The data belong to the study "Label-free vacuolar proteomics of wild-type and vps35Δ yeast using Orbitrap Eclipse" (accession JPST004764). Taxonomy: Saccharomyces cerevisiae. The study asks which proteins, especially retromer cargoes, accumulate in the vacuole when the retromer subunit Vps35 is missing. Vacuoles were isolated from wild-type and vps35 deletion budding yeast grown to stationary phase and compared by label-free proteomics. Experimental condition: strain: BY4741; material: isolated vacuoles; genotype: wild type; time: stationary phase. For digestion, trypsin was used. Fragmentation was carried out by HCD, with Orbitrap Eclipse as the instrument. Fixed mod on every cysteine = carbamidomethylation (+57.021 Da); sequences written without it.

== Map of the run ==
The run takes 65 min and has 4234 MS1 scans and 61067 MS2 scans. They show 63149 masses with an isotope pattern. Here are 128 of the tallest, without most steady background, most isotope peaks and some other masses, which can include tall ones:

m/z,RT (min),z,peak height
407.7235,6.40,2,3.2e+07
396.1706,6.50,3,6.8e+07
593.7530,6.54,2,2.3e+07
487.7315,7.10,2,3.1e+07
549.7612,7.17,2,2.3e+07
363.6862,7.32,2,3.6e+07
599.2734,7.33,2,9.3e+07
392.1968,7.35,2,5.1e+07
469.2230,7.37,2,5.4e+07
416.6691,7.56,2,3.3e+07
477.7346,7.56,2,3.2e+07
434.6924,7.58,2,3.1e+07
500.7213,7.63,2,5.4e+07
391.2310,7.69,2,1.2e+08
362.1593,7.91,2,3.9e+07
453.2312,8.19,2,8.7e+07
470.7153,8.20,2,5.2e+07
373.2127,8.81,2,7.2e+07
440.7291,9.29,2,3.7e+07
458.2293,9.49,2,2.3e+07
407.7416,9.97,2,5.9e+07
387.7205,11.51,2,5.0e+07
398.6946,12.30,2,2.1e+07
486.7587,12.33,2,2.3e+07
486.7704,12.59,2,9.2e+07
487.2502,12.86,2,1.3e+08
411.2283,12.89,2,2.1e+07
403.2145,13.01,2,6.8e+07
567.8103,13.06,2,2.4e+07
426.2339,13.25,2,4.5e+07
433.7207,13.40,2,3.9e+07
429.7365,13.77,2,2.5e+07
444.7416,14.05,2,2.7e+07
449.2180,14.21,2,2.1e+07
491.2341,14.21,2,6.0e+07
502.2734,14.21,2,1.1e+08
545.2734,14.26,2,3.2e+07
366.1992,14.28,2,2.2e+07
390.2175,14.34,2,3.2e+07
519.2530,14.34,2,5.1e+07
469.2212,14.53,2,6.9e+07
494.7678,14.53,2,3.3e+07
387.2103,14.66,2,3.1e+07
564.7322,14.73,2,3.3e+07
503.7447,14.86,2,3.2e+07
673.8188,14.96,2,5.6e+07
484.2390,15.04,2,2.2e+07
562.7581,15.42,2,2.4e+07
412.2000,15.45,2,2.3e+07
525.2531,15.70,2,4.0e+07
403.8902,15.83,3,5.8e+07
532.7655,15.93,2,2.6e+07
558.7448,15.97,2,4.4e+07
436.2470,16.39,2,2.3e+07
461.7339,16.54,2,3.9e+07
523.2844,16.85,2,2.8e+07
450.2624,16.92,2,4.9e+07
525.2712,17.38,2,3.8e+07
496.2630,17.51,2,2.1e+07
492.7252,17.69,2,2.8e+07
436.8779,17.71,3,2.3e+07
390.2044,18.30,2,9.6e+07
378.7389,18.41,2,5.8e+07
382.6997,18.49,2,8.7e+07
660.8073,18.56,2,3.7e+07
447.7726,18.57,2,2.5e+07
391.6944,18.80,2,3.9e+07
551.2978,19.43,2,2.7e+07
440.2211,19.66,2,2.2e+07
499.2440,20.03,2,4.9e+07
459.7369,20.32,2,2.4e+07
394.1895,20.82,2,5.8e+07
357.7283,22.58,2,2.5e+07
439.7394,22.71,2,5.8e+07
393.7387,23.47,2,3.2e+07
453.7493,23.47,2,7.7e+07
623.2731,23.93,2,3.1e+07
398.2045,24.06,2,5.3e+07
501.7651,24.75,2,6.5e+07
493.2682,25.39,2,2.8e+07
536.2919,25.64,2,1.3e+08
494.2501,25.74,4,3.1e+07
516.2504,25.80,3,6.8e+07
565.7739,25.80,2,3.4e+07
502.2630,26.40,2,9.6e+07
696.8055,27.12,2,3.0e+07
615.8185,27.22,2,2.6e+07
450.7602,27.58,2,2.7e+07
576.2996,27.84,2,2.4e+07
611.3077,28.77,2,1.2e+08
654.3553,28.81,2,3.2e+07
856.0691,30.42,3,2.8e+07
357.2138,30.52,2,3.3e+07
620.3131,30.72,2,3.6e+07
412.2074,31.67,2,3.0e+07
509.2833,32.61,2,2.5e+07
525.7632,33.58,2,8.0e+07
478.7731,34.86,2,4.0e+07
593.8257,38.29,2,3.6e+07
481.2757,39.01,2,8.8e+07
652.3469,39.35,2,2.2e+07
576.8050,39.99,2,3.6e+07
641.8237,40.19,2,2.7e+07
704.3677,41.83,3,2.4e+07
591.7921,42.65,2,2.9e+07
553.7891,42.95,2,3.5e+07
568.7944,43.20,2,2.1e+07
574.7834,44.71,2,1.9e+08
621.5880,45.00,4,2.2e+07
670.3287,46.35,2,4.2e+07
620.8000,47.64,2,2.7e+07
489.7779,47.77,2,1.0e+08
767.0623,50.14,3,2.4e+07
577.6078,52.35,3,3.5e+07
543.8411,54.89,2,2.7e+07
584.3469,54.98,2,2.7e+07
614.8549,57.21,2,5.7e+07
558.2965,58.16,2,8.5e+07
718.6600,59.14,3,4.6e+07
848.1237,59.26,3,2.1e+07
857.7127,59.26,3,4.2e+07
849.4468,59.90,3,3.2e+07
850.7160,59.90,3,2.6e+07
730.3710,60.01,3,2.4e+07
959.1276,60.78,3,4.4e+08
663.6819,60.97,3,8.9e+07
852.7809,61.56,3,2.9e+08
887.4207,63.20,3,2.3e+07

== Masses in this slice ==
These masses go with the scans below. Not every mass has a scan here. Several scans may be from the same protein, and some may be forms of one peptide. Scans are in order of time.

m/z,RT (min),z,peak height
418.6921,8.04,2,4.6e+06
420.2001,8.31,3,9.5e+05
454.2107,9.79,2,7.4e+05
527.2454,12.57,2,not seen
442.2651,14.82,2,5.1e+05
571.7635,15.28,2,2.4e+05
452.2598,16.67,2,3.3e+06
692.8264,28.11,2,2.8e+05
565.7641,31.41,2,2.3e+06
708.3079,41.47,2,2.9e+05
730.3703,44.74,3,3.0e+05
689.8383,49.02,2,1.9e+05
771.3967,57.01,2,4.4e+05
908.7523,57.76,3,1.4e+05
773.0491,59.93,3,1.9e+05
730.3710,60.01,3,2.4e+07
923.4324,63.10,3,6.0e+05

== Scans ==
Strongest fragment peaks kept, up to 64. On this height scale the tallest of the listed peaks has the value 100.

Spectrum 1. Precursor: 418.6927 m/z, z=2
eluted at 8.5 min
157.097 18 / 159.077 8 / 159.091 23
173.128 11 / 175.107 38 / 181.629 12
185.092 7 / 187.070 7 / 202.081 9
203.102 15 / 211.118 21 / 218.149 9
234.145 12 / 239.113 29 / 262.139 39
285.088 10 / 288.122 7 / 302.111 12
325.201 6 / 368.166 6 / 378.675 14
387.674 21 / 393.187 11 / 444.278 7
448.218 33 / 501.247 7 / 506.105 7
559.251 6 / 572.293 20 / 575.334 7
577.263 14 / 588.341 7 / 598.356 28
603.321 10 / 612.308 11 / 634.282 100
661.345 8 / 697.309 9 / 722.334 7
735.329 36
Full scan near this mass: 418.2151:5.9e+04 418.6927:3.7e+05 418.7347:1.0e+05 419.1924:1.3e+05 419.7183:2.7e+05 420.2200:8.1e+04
Call: TTGEWDK (99%)
Source protein: Pyruvate decarboxylase isozyme 1 (PDC1, P06169)
Fragment assignments:
157.097 18 [?] / 159.077 8 [internal TG] / 159.091 23 [W immonium]
173.128 11 [?] / 175.107 38 [a2] / 181.629 12 [?]
185.092 7 [b2-H2O] / 187.070 7 [internal GE] / 202.081 9 [?]
203.102 15 [b2] / 211.118 21 [?] / 218.149 9 [?]
234.145 12 [?] / 239.113 29 [?] / 262.139 39 [y2]
285.088 10 [?] / 288.122 7 [?] / 302.111 12 [internal WD]
325.201 6 [?] / 368.166 6 [y6 2+] / 378.675 14 [?]
387.674 21 [?] / 393.187 11 [?] / 444.278 7 [?]
448.218 33 [y3] / 501.247 7 [?] / 506.105 7 [?]
559.251 6 [y4-H2O] / 572.293 20 [?] / 575.334 7 [?]
577.263 14 [y4] / 588.341 7 [?] / 598.356 28 [?]
603.321 10 [?] / 612.308 11 [?] / 634.282 100 [y5]
661.345 8 [?] / 697.309 9 [?] / 722.334 7 [?]
735.329 36 [y6]

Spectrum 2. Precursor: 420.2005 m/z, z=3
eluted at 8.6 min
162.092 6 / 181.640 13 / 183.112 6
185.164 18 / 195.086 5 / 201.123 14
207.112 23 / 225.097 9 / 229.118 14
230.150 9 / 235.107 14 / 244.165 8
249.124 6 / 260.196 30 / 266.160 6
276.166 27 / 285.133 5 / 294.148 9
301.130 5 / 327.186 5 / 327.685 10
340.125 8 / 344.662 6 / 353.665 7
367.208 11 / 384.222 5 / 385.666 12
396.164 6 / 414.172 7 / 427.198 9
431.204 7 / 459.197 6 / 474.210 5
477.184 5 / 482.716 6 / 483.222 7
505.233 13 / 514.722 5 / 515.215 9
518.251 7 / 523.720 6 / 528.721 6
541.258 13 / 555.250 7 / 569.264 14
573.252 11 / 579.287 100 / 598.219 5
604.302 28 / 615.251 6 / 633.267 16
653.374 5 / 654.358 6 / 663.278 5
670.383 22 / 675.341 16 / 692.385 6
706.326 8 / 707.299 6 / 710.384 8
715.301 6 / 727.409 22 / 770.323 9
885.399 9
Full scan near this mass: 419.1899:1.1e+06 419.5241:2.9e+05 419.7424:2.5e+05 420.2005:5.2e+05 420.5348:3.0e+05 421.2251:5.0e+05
Call: IVEFHSDHM[Oxidation]K (99%)
Source protein: Pyruvate decarboxylase isozyme 1 (PDC1, P06169)
Fragment assignments:
162.092 6 [?] / 181.640 13 [?] / 183.112 6 [?]
185.164 18 [a2] / 195.086 5 [?] / 201.123 14 [?]
207.112 23 [?] / 225.097 9 [?] / 229.118 14 [?]
230.150 9 [y2-CH4SO] / 235.107 14 [?] / 244.165 8 [?]
249.124 6 [?] / 260.196 30 [?] / 266.160 6 [?]
276.166 27 [?] / 285.133 5 [?] / 294.148 9 [y2]
301.130 5 [?] / 327.186 5 [?] / 327.685 10 [?]
340.125 8 [?] / 344.662 6 [?] / 353.665 7 [y6-CH4SO 2+]
367.208 11 [y3-CH4SO] / 384.222 5 [?] / 385.666 12 [y6 2+]
396.164 6 [?] / 414.172 7 [?] / 427.198 9 [y7-CH4SO 2+]
431.204 7 [y3] / 459.197 6 [y7 2+] / 474.210 5 [?]
477.184 5 [?] / 482.716 6 [?] / 483.222 7 [b8 2+]
505.233 13 [?] / 514.722 5 [y8-H2O 2+] / 515.215 9 [y8-NH3 2+]
518.251 7 [?] / 523.720 6 [y8 2+] / 528.721 6 [?]
541.258 13 [y9-CH4SO 2+] / 555.250 7 [?] / 569.264 14 [y5-CH4SO]
573.252 11 [y9 2+] / 579.287 100 [?] / 598.219 5 [?]
604.302 28 [?] / 615.251 6 [y5-H2O] / 633.267 16 [y5]
653.374 5 [?] / 654.358 6 [?] / 663.278 5 [?]
670.383 22 [?] / 675.341 16 [?] / 692.385 6 [?]
706.326 8 [y6-CH4SO] / 707.299 6 [?] / 710.384 8 [?]
715.301 6 [?] / 727.409 22 [?] / 770.323 9 [y6]
885.399 9 [?]

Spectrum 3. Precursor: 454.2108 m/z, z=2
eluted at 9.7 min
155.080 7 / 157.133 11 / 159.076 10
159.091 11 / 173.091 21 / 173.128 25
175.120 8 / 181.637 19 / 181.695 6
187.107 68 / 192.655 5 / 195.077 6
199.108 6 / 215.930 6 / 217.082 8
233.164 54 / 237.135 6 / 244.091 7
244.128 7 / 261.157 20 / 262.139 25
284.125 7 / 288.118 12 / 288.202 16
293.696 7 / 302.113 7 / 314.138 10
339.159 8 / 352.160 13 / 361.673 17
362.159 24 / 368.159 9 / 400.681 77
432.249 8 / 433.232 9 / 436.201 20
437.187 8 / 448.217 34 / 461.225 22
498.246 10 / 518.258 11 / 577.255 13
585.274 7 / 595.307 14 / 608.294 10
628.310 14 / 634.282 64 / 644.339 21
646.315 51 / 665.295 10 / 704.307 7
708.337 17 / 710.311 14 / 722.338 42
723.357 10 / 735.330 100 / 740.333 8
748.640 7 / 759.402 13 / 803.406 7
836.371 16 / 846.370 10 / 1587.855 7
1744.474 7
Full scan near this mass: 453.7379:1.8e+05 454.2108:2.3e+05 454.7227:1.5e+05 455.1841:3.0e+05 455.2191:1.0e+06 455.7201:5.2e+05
Relative to scan 1, the neutral mass is about 71.04 Da heavier. Shared peaks include that scan's y2, y3, y4, y5 and y6.
Call: ATTGEWDK (99%)
Source protein: Pyruvate decarboxylase isozyme 1 (PDC1, P06169)
Fragment assignments:
155.080 7 [b2-H2O] / 157.133 11 [?] / 159.076 10 [?]
159.091 11 [W immonium] / 173.091 21 [b2] / 173.128 25 [?]
175.120 8 [?] / 181.637 19 [?] / 181.695 6 [?]
187.107 68 [?] / 192.655 5 [?] / 195.077 6 [?]
199.108 6 [?] / 215.930 6 [?] / 217.082 8 [?]
233.164 54 [?] / 237.135 6 [?] / 244.091 7 [?]
244.128 7 [y2-H2O] / 261.157 20 [?] / 262.139 25 [y2]
284.125 7 [?] / 288.118 12 [internal TGE] / 288.202 16 [?]
293.696 7 [?] / 302.113 7 [?] / 314.138 10 [?]
339.159 8 [?] / 352.160 13 [?] / 361.673 17 [?]
362.159 24 [?] / 368.159 9 [?] / 400.681 77 [?]
432.249 8 [?] / 433.232 9 [?] / 436.201 20 [?]
437.187 8 [?] / 448.217 34 [y3] / 461.225 22 [?]
498.246 10 [?] / 518.258 11 [?] / 577.255 13 [y4]
585.274 7 [?] / 595.307 14 [?] / 608.294 10 [?]
628.310 14 [?] / 634.282 64 [y5] / 644.339 21 [?]
646.315 51 [?] / 665.295 10 [?] / 704.307 7 [?]
708.337 17 [?] / 710.311 14 [?] / 722.338 42 [?]
723.357 10 [?] / 735.330 100 [y6] / 740.333 8 [?]
748.640 7 [?] / 759.402 13 [?] / 803.406 7 [?]
836.371 16 [y7] / 846.370 10 [?] / 1587.855 7 [?]
1744.474 7 [?]

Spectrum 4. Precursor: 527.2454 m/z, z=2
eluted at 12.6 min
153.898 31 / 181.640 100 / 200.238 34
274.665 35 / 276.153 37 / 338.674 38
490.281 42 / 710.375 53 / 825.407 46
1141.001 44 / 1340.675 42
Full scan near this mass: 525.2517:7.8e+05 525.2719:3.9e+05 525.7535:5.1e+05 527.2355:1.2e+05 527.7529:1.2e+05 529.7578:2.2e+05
Call: NNDGYTIEK (99%)
Source protein: Pyruvate decarboxylase isozyme 1 (PDC1, P06169) (or a close relative)
Fragment assignments:
153.898 31 [?] / 181.640 100 [?] / 200.238 34 [?]
274.665 35 [?] / 276.153 37 [y2] / 338.674 38 [?]
490.281 42 [y4] / 710.375 53 [y6] / 825.407 46 [y7]
1141.001 44 [?] / 1340.675 42 [?]

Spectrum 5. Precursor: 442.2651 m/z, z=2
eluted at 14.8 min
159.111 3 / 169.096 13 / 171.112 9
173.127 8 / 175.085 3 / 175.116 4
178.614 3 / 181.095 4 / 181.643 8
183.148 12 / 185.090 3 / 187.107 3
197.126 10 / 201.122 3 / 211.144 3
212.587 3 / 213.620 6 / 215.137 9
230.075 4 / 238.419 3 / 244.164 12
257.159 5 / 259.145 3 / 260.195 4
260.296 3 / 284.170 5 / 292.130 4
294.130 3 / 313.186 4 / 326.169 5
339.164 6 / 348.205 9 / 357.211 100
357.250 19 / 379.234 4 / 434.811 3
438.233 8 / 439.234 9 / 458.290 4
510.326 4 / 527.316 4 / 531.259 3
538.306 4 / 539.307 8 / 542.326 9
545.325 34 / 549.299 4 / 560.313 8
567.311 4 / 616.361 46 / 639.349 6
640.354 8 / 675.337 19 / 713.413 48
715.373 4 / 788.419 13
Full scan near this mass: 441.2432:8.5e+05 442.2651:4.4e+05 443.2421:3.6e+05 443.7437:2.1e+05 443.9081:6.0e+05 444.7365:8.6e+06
Call: AVPASTPLK (99%)
Source protein: Pyruvate decarboxylase isozyme 1 (PDC1, P06169)
Fragment assignments:
159.111 3 [?] / 169.096 13 [internal PA] / 171.112 9 [b2]
173.127 8 [?] / 175.085 3 [?] / 175.116 4 [?]
178.614 3 [?] / 181.095 4 [?] / 181.643 8 [?]
183.148 12 [internal PL-CO] / 185.090 3 [?] / 187.107 3 [?]
197.126 10 [internal VP] / 201.122 3 [?] / 211.144 3 [internal PL]
212.587 3 [?] / 213.620 6 [?] / 215.137 9 [?]
230.075 4 [?] / 238.419 3 [?] / 244.164 12 [?]
257.159 5 [?] / 259.145 3 [?] / 260.195 4 [y2]
260.296 3 [?] / 284.170 5 [?] / 292.130 4 [?]
294.130 3 [?] / 313.186 4 [?] / 326.169 5 [?]
339.164 6 [?] / 348.205 9 [y7-H2O 2+] / 357.211 100 [y7 2+]
357.250 19 [y3] / 379.234 4 [?] / 434.811 3 [?]
438.233 8 [?] / 439.234 9 [?] / 458.290 4 [y4]
510.326 4 [?] / 527.316 4 [y5-H2O] / 531.259 3 [?]
538.306 4 [?] / 539.307 8 [?] / 542.326 9 [?]
545.325 34 [y5] / 549.299 4 [?] / 560.313 8 [?]
567.311 4 [internal PASTPL] / 616.361 46 [y6] / 639.349 6 [?]
640.354 8 [?] / 675.337 19 [?] / 713.413 48 [y7]
715.373 4 [?] / 788.419 13 [?]

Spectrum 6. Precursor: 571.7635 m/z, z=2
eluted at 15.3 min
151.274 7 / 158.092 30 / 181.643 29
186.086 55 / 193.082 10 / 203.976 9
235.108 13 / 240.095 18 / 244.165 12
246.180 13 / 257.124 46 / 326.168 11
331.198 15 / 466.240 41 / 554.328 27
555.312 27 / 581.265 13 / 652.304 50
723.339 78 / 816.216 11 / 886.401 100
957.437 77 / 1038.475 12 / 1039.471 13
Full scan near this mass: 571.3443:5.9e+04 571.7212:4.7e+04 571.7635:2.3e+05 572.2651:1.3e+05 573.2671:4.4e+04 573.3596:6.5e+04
Call: NAAYAADGYAR (99%)
Source protein: Pyruvate decarboxylase isozyme 1 (PDC1, P06169) (or a close relative)
Fragment assignments:
151.274 7 [?] / 158.092 30 [a2] / 181.643 29 [?]
186.086 55 [b2] / 193.082 10 [?] / 203.976 9 [?]
235.108 13 [internal AY] / 240.095 18 [b3-NH3] / 244.165 12 [?]
246.180 13 [?] / 257.124 46 [b3] / 326.168 11 [?]
331.198 15 [?] / 466.240 41 [y4] / 554.328 27 [?]
555.312 27 [?] / 581.265 13 [y5] / 652.304 50 [y6]
723.339 78 [y7] / 816.216 11 [?] / 886.401 100 [y8]
957.437 77 [y9] / 1038.475 12 [?] / 1039.471 13 [?]

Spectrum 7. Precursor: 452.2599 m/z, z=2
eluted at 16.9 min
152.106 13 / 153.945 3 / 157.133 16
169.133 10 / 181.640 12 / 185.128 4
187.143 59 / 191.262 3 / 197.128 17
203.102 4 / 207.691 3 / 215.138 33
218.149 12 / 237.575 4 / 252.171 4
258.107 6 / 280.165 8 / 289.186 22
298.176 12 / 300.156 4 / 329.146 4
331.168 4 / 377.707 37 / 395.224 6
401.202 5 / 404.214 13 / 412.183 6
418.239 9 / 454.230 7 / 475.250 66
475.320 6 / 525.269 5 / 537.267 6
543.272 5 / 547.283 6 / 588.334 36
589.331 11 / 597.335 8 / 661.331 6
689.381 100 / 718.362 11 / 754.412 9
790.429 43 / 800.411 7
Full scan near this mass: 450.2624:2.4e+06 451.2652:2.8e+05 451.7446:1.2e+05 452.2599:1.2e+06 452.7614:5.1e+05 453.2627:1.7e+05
Call: LTTIADAAK (99%)
Source protein: Pyruvate decarboxylase isozyme 1 (PDC1, P06169)
Fragment assignments:
152.106 13 [?] / 153.945 3 [?] / 157.133 16 [internal IA-CO]
169.133 10 [?] / 181.640 12 [?] / 185.128 4 [internal IA]
187.143 59 [a2] / 191.262 3 [?] / 197.128 17 [b2-H2O]
203.102 4 [internal TT] / 207.691 3 [?] / 215.138 33 [b2]
218.149 12 [y2] / 237.575 4 [?] / 252.171 4 [?]
258.107 6 [internal ADA] / 280.165 8 [?] / 289.186 22 [y3]
298.176 12 [b3-H2O] / 300.156 4 [internal IAD] / 329.146 4 [internal ADAA]
331.168 4 [?] / 377.707 37 [?] / 395.224 6 [?]
401.202 5 [internal TIAD] / 404.214 13 [y4] / 412.183 6 [?]
418.239 9 [?] / 454.230 7 [?] / 475.250 66 [y5]
475.320 6 [?] / 525.269 5 [?] / 537.267 6 [?]
543.272 5 [?] / 547.283 6 [?] / 588.334 36 [y6]
589.331 11 [?] / 597.335 8 [?] / 661.331 6 [?]
689.381 100 [y7] / 718.362 11 [?] / 754.412 9 [?]
790.429 43 [y8] / 800.411 7 [?]

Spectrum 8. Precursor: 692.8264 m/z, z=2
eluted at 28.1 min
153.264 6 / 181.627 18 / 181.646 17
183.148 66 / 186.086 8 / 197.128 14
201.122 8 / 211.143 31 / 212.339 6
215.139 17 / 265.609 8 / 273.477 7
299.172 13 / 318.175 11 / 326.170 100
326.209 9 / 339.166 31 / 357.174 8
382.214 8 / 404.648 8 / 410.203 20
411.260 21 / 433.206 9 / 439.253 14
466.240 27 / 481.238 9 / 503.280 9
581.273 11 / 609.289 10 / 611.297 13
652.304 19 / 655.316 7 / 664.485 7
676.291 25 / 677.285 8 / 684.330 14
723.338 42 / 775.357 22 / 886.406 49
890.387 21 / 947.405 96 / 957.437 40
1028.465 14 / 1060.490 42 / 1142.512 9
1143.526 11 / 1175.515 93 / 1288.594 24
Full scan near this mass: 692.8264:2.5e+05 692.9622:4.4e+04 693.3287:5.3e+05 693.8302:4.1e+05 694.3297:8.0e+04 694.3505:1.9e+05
Compared with scan 6, this peptide measures about 242.13 Da heavier. The peaks in common include scan 6's y4, y5, y6, y7, y8 and y9.
Call: ELNAAYAADGYAR (99%)
Source protein: Pyruvate decarboxylase isozyme 1 (PDC1, P06169) (or a close relative)
Fragment assignments:
153.264 6 [?] / 181.627 18 [?] / 181.646 17 [?]
183.148 66 [?] / 186.086 8 [?] / 197.128 14 [?]
201.122 8 [?] / 211.143 31 [?] / 212.339 6 [?]
215.139 17 [a2] / 265.609 8 [?] / 273.477 7 [?]
299.172 13 [internal LNA] / 318.175 11 [?] / 326.170 100 [?]
326.209 9 [?] / 339.166 31 [b3-H2O] / 357.174 8 [b3]
382.214 8 [?] / 404.648 8 [?] / 410.203 20 [b4-H2O]
411.260 21 [?] / 433.206 9 [?] / 439.253 14 [?]
466.240 27 [y4] / 481.238 9 [b5-H2O] / 503.280 9 [?]
581.273 11 [y5] / 609.289 10 [?] / 611.297 13 [?]
652.304 19 [y6] / 655.316 7 [?] / 664.485 7 [?]
676.291 25 [?] / 677.285 8 [?] / 684.330 14 [?]
723.338 42 [y7] / 775.357 22 [?] / 886.406 49 [y8]
890.387 21 [?] / 947.405 96 [?] / 957.437 40 [y9]
1028.465 14 [y10] / 1060.490 42 [?] / 1142.512 9 [y11]
1143.526 11 [y11 M+1] / 1175.515 93 [?] / 1288.594 24 [?]

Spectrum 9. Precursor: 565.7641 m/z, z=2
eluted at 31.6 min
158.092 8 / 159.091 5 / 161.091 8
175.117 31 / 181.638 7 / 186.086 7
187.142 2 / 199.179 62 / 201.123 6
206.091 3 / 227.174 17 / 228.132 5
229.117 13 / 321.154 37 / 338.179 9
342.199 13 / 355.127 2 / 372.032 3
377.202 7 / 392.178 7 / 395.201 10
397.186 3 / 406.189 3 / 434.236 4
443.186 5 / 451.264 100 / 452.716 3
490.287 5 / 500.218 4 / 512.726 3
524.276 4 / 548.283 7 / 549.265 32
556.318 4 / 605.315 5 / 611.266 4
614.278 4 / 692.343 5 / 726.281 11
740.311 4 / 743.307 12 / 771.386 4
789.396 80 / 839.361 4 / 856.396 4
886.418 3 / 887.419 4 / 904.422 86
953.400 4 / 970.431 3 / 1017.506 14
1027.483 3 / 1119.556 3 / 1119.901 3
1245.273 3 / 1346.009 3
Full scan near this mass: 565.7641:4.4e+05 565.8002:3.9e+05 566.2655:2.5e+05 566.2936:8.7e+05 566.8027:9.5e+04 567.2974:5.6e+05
Call: WAGNANELNAA (80%)
Source protein: Pyruvate decarboxylase isozyme 1 (PDC1, P06169) (or a close relative), if the peptide is right
Fragment assignments:
158.092 8 [?] / 159.091 5 [W immonium] / 161.091 8 [y2]
175.117 31 [?] / 181.638 7 [?] / 186.086 7 [?]
187.142 2 [?] / 199.179 62 [?] / 201.123 6 [?]
206.091 3 [?] / 227.174 17 [?] / 228.132 5 [?]
229.117 13 [?] / 321.154 37 [?] / 338.179 9 [?]
342.199 13 [?] / 355.127 2 [?] / 372.032 3 [?]
377.202 7 [?] / 392.178 7 [?] / 395.201 10 [?]
397.186 3 [?] / 406.189 3 [?] / 434.236 4 [?]
443.186 5 [?] / 451.264 100 [?] / 452.716 3 [?]
490.287 5 [?] / 500.218 4 [b5] / 512.726 3 [?]
524.276 4 [?] / 548.283 7 [?] / 549.265 32 [?]
556.318 4 [?] / 605.315 5 [?] / 611.266 4 [?]
614.278 4 [b6] / 692.343 5 [?] / 726.281 11 [b7-NH3]
740.311 4 [?] / 743.307 12 [b7] / 771.386 4 [?]
789.396 80 [?] / 839.361 4 [b8-NH3] / 856.396 4 [b8]
886.418 3 [?] / 887.419 4 [?] / 904.422 86 [?]
953.400 4 [b9-NH3] / 970.431 3 [b9] / 1017.506 14 [?]
1027.483 3 [?] / 1119.556 3 [?] / 1119.901 3 [?]
1245.273 3 [?] / 1346.009 3 [?]

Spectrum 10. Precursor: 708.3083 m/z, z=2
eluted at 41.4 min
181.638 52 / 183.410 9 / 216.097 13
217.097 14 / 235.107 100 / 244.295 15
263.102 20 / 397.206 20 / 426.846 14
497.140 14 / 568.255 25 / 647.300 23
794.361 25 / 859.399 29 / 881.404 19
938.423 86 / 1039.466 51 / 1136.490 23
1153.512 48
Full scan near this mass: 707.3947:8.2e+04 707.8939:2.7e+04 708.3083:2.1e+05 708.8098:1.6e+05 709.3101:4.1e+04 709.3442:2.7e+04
Call: DFNTGSFSYSYK (99%)
Source protein: Pyruvate decarboxylase isozyme 1 (PDC1, P06169) (or a close relative)
Fragment assignments:
181.638 52 [?] / 183.410 9 [?] / 216.097 13 [internal NT]
217.097 14 [?] / 235.107 100 [a2] / 244.295 15 [?]
263.102 20 [b2] / 397.206 20 [y3] / 426.846 14 [?]
497.140 14 [?] / 568.255 25 [y10-H2O 2+] / 647.300 23 [y5]
794.361 25 [y6] / 859.399 29 [?] / 881.404 19 [y7]
938.423 86 [y8] / 1039.466 51 [y9] / 1136.490 23 [y10-NH3]
1153.512 48 [y10]

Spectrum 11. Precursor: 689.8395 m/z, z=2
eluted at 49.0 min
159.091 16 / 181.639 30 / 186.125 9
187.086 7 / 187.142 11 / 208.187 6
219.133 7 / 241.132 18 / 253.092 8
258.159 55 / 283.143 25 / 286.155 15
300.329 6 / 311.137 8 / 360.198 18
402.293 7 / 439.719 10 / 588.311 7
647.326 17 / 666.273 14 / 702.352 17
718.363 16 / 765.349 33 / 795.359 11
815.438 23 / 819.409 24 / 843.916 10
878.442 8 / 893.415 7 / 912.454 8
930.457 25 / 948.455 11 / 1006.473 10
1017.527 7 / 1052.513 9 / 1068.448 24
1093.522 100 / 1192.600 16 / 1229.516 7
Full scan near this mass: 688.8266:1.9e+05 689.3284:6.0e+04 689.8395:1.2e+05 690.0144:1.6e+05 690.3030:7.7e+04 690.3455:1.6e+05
Call: WVYDLNLDGQR (99%)
Source protein: Peroxisomal membrane protein PEX29 (PEX29, Q03370)
Fragment assignments:
159.091 16 [W immonium] / 181.639 30 [?] / 186.125 9 [?]
187.086 7 [?] / 187.142 11 [?] / 208.187 6 [?]
219.133 7 [?] / 241.132 18 [?] / 253.092 8 [?]
258.159 55 [a2] / 283.143 25 [?] / 286.155 15 [b2]
300.329 6 [?] / 311.137 8 [?] / 360.198 18 [y3]
402.293 7 [?] / 439.719 10 [?] / 588.311 7 [y5]
647.326 17 [?] / 666.273 14 [?] / 702.352 17 [y6]
718.363 16 [?] / 765.349 33 [?] / 795.359 11 [?]
815.438 23 [y7] / 819.409 24 [?] / 843.916 10 [?]
878.442 8 [?] / 893.415 7 [?] / 912.454 8 [y8-H2O]
930.457 25 [y8] / 948.455 11 [?] / 1006.473 10 [?]
1017.527 7 [?] / 1052.513 9 [?] / 1068.448 24 [?]
1093.522 100 [y9] / 1192.600 16 [y10] / 1229.516 7 [?]

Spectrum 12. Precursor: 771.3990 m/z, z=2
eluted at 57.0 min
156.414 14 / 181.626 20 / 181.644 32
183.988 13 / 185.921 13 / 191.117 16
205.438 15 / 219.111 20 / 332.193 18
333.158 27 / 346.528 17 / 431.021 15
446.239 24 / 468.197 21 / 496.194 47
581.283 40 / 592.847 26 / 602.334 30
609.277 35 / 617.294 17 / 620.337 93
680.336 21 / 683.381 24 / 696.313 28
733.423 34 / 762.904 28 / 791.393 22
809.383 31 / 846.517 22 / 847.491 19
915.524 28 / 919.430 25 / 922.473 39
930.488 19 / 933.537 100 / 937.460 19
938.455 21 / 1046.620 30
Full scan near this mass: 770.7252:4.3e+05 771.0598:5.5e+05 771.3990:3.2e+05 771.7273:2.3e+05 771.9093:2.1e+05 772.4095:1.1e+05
Call: GWDHLSLLPTFGAK (75%)
Source protein: Pyruvate decarboxylase isozyme 1 (PDC1, P06169), if the peptide is right
Fragment assignments:
156.414 14 [?] / 181.626 20 [?] / 181.644 32 [?]
183.988 13 [?] / 185.921 13 [?] / 191.117 16 [?]
205.438 15 [?] / 219.111 20 [?] / 332.193 18 [?]
333.158 27 [?] / 346.528 17 [?] / 431.021 15 [?]
446.239 24 [?] / 468.197 21 [a4] / 496.194 47 [b4]
581.283 40 [a5] / 592.847 26 [?] / 602.334 30 [y6-H2O]
609.277 35 [b5] / 617.294 17 [?] / 620.337 93 [y6]
680.336 21 [?] / 683.381 24 [?] / 696.313 28 [b6]
733.423 34 [y7] / 762.904 28 [precursor-NH3 2+] / 791.393 22 [b7-H2O]
809.383 31 [b7] / 846.517 22 [y8] / 847.491 19 [?]
915.524 28 [y9-H2O] / 919.430 25 [?] / 922.473 39 [b8]
930.488 19 [?] / 933.537 100 [y9] / 937.460 19 [?]
938.455 21 [?] / 1046.620 30 [y10]

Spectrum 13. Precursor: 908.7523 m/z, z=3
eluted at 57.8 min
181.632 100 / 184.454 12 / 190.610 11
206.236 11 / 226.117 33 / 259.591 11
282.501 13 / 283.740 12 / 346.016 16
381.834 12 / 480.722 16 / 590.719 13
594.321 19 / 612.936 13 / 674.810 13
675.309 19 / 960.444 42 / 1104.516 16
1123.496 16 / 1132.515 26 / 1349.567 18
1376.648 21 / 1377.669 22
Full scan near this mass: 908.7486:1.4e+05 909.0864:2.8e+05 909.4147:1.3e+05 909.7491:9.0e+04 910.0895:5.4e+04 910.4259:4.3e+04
Call: YFWLDHNGVPFPQYPAGM[Oxidation]NETPK (60%)
Source protein: Imitation switch two complex protein 1 (ITC1, P53125), if the peptide is right
Fragment assignments:
181.632 100 [?] / 184.454 12 [?] / 190.610 11 [?]
206.236 11 [?] / 226.117 33 [internal PAG] / 259.591 11 [?]
282.501 13 [?] / 283.740 12 [?] / 346.016 16 [?]
381.834 12 [?] / 480.722 16 [y9 2+] / 590.719 13 [?]
594.321 19 [?] / 612.936 13 [?] / 674.810 13 [y12 2+]
675.309 19 [y12 2+ M+1] / 960.444 42 [y9] / 1104.516 16 [a9]
1123.496 16 [y10] / 1132.515 26 [b9] / 1349.567 18 [?]
1376.648 21 [b11] / 1377.669 22 [?]

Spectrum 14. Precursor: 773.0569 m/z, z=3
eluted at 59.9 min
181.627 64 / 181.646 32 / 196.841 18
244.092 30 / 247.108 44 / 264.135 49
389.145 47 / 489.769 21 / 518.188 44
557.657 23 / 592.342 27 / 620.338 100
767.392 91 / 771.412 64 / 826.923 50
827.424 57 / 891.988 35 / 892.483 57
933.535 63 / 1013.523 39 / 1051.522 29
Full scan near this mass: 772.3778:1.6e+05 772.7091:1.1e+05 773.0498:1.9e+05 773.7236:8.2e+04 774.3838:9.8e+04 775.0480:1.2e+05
Call: QYNEIQGWDHLSLLPTFGAK (90%)
Source protein: Pyruvate decarboxylase isozyme 1 (PDC1, P06169)
Fragment assignments:
181.627 64 [?] / 181.646 32 [?] / 196.841 18 [?]
244.092 30 [internal NE] / 247.108 44 [?] / 264.135 49 [a2]
389.145 47 [b3-NH3] / 489.769 21 [?] / 518.188 44 [b4-NH3]
557.657 23 [?] / 592.342 27 [y11 2+] / 620.338 100 [y6]
767.392 91 [precursor-NH3 3+] / 771.412 64 [y14 2+] / 826.923 50 [y15-NH3 2+]
827.424 57 [y15-NH3 2+ M+1] / 891.988 35 [y16 2+] / 892.483 57 [y16 2+ M+1]
933.535 63 [y9] / 1013.523 39 [y18 2+] / 1051.522 29 [?]

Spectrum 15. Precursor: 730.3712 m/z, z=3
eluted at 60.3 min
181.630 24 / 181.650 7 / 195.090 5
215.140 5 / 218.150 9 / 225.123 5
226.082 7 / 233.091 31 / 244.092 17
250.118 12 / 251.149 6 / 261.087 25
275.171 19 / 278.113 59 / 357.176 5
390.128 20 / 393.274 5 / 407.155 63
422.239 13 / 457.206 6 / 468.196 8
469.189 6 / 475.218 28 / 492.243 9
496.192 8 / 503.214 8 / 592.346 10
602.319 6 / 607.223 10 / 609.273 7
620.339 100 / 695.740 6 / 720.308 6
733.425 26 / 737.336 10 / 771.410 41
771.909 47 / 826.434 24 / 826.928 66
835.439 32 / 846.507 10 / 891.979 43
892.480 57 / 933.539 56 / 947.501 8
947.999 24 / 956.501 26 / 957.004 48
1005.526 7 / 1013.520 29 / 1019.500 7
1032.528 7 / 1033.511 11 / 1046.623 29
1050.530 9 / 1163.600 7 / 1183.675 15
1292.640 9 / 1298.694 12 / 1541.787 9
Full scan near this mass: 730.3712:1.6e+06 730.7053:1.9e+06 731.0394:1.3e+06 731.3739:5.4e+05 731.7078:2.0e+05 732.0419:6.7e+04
Relative to scan 14, this peptide measures about 128.06 Da lighter. Shared peaks include that scan's y6, y9, y11 2+, y14 2+, y16 2+ and y18 2+.
Call: YNEIQGWDHLSLLPTFGAK (99%)
Source protein: Pyruvate decarboxylase isozyme 1 (PDC1, P06169)
Fragment assignments:
181.630 24 [?] / 181.650 7 [?] / 195.090 5 [?]
215.140 5 [?] / 218.150 9 [y2] / 225.123 5 [?]
226.082 7 [internal NE-H2O] / 233.091 31 [?] / 244.092 17 [internal NE]
250.118 12 [a2] / 251.149 6 [internal HL] / 261.087 25 [b2-NH3]
275.171 19 [y3] / 278.113 59 [b2] / 357.176 5 [internal NEI]
390.128 20 [b3-NH3] / 393.274 5 [?] / 407.155 63 [b3]
422.239 13 [y4] / 457.206 6 [?] / 468.196 8 [?]
469.189 6 [?] / 475.218 28 [?] / 492.243 9 [?]
496.192 8 [internal GWDH] / 503.214 8 [b4-NH3] / 592.346 10 [y11 2+]
602.319 6 [?] / 607.223 10 [?] / 609.273 7 [?]
620.339 100 [y6] / 695.740 6 [?] / 720.308 6 [?]
733.425 26 [y7] / 737.336 10 [?] / 771.410 41 [y14 2+]
771.909 47 [y14 2+ M+1] / 826.434 24 [y15-H2O 2+] / 826.928 66 [y15-NH3 2+]
835.439 32 [y15 2+] / 846.507 10 [y8] / 891.979 43 [y16 2+]
892.480 57 [y16 2+ M+1] / 933.539 56 [y9] / 947.501 8 [y17-H2O 2+]
947.999 24 [?] / 956.501 26 [y17 2+] / 957.004 48 [y17 2+ M+1]
1005.526 7 [?] / 1013.520 29 [y18 2+] / 1019.500 7 [?]
1032.528 7 [?] / 1033.511 11 [?] / 1046.623 29 [y10]
1050.530 9 [?] / 1163.600 7 [?] / 1183.675 15 [y11]
1292.640 9 [?] / 1298.694 12 [?] / 1541.787 9 [?]

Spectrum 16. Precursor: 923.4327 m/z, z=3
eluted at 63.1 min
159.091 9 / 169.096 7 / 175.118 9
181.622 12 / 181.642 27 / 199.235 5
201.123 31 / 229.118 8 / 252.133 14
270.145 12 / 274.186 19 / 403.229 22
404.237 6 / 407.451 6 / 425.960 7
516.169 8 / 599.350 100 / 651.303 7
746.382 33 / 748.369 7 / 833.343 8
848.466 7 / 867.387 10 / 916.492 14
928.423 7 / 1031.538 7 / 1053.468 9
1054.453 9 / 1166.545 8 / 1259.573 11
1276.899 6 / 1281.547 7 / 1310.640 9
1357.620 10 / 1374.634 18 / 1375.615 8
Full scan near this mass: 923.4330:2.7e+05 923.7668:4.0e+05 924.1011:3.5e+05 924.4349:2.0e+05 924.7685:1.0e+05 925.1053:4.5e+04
Call: DIPATFFSSEWIDNDNGLM[Oxidation]PVEVR (90%)
Source protein: PMA1 stabilization in the Golgi protein 1 (PSG1, P36081)
Fragment assignments:
159.091 9 [W immonium] / 169.096 7 [internal PA] / 175.118 9 [y1]
181.622 12 [?] / 181.642 27 [?] / 199.235 5 [?]
201.123 31 [a2] / 229.118 8 [b2] / 252.133 14 [internal PAT-H2O]
270.145 12 [internal PAT] / 274.186 19 [y2] / 403.229 22 [y3]
404.237 6 [?] / 407.451 6 [?] / 425.960 7 [?]
516.169 8 [?] / 599.350 100 [y5] / 651.303 7 [?]
746.382 33 [y6] / 748.369 7 [?] / 833.343 8 [?]
848.466 7 [?] / 867.387 10 [?] / 916.492 14 [y8]
928.423 7 [?] / 1031.538 7 [?] / 1053.468 9 [y18-H2O 2+]
1054.453 9 [?] / 1166.545 8 [?] / 1259.573 11 [?]
1276.899 6 [?] / 1281.547 7 [?] / 1310.640 9 [?]
1357.620 10 [?] / 1374.634 18 [y12] / 1375.615 8 [?]

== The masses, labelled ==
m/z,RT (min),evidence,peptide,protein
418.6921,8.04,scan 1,TTGEWDK,PDC1
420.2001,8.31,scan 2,IVEFHSDHM[Oxidation]K,PDC1
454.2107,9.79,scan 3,ATTGEWDK,PDC1
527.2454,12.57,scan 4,NNDGYTIEK,PDC1 (or a close relative)
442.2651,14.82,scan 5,AVPASTPLK,PDC1
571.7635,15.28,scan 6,NAAYAADGYAR,PDC1 (or a close relative)
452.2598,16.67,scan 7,LTTIADAAK,PDC1
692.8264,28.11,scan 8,ELNAAYAADGYAR,PDC1 (or a close relative)
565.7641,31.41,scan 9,WAGNANELNAA (uncertain),"PDC1 (or a close relative), if the peptide is right"
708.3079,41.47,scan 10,DFNTGSFSYSYK,PDC1 (or a close relative)
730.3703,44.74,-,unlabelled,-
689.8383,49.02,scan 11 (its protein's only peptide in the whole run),WVYDLNLDGQR,PEX29 (rests on one peptide)
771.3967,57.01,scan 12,GWDHLSLLPTFGAK (uncertain),"PDC1, if the peptide is right"
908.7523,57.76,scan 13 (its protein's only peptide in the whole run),YFWLDHNGVPFPQYPAGM[Oxidation]NETPK (uncertain),"ITC1, if the peptide is right (rests on one peptide)"
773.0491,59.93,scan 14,QYNEIQGWDHLSLLPTFGAK,PDC1
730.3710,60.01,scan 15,YNEIQGWDHLSLLPTFGAK,PDC1
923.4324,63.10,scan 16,DIPATFFSSEWIDNDNGLM[Oxidation]PVEVR,PSG1

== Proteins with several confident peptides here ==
- Scans 1, 2, 3, 4, 5, 6, 7, 8, 10, 14 and 15: 11 peptides of Pyruvate decarboxylase isozyme 1 (PDC1, P06169). These scans cover residues 51-63, 291-302, 306-315, 334-342, 358-366, 470-478, 486-505 and 513-520 of its 563 residues. 4 of the peptides could also come from a close relative. Scans 9 and 12 may belong here too.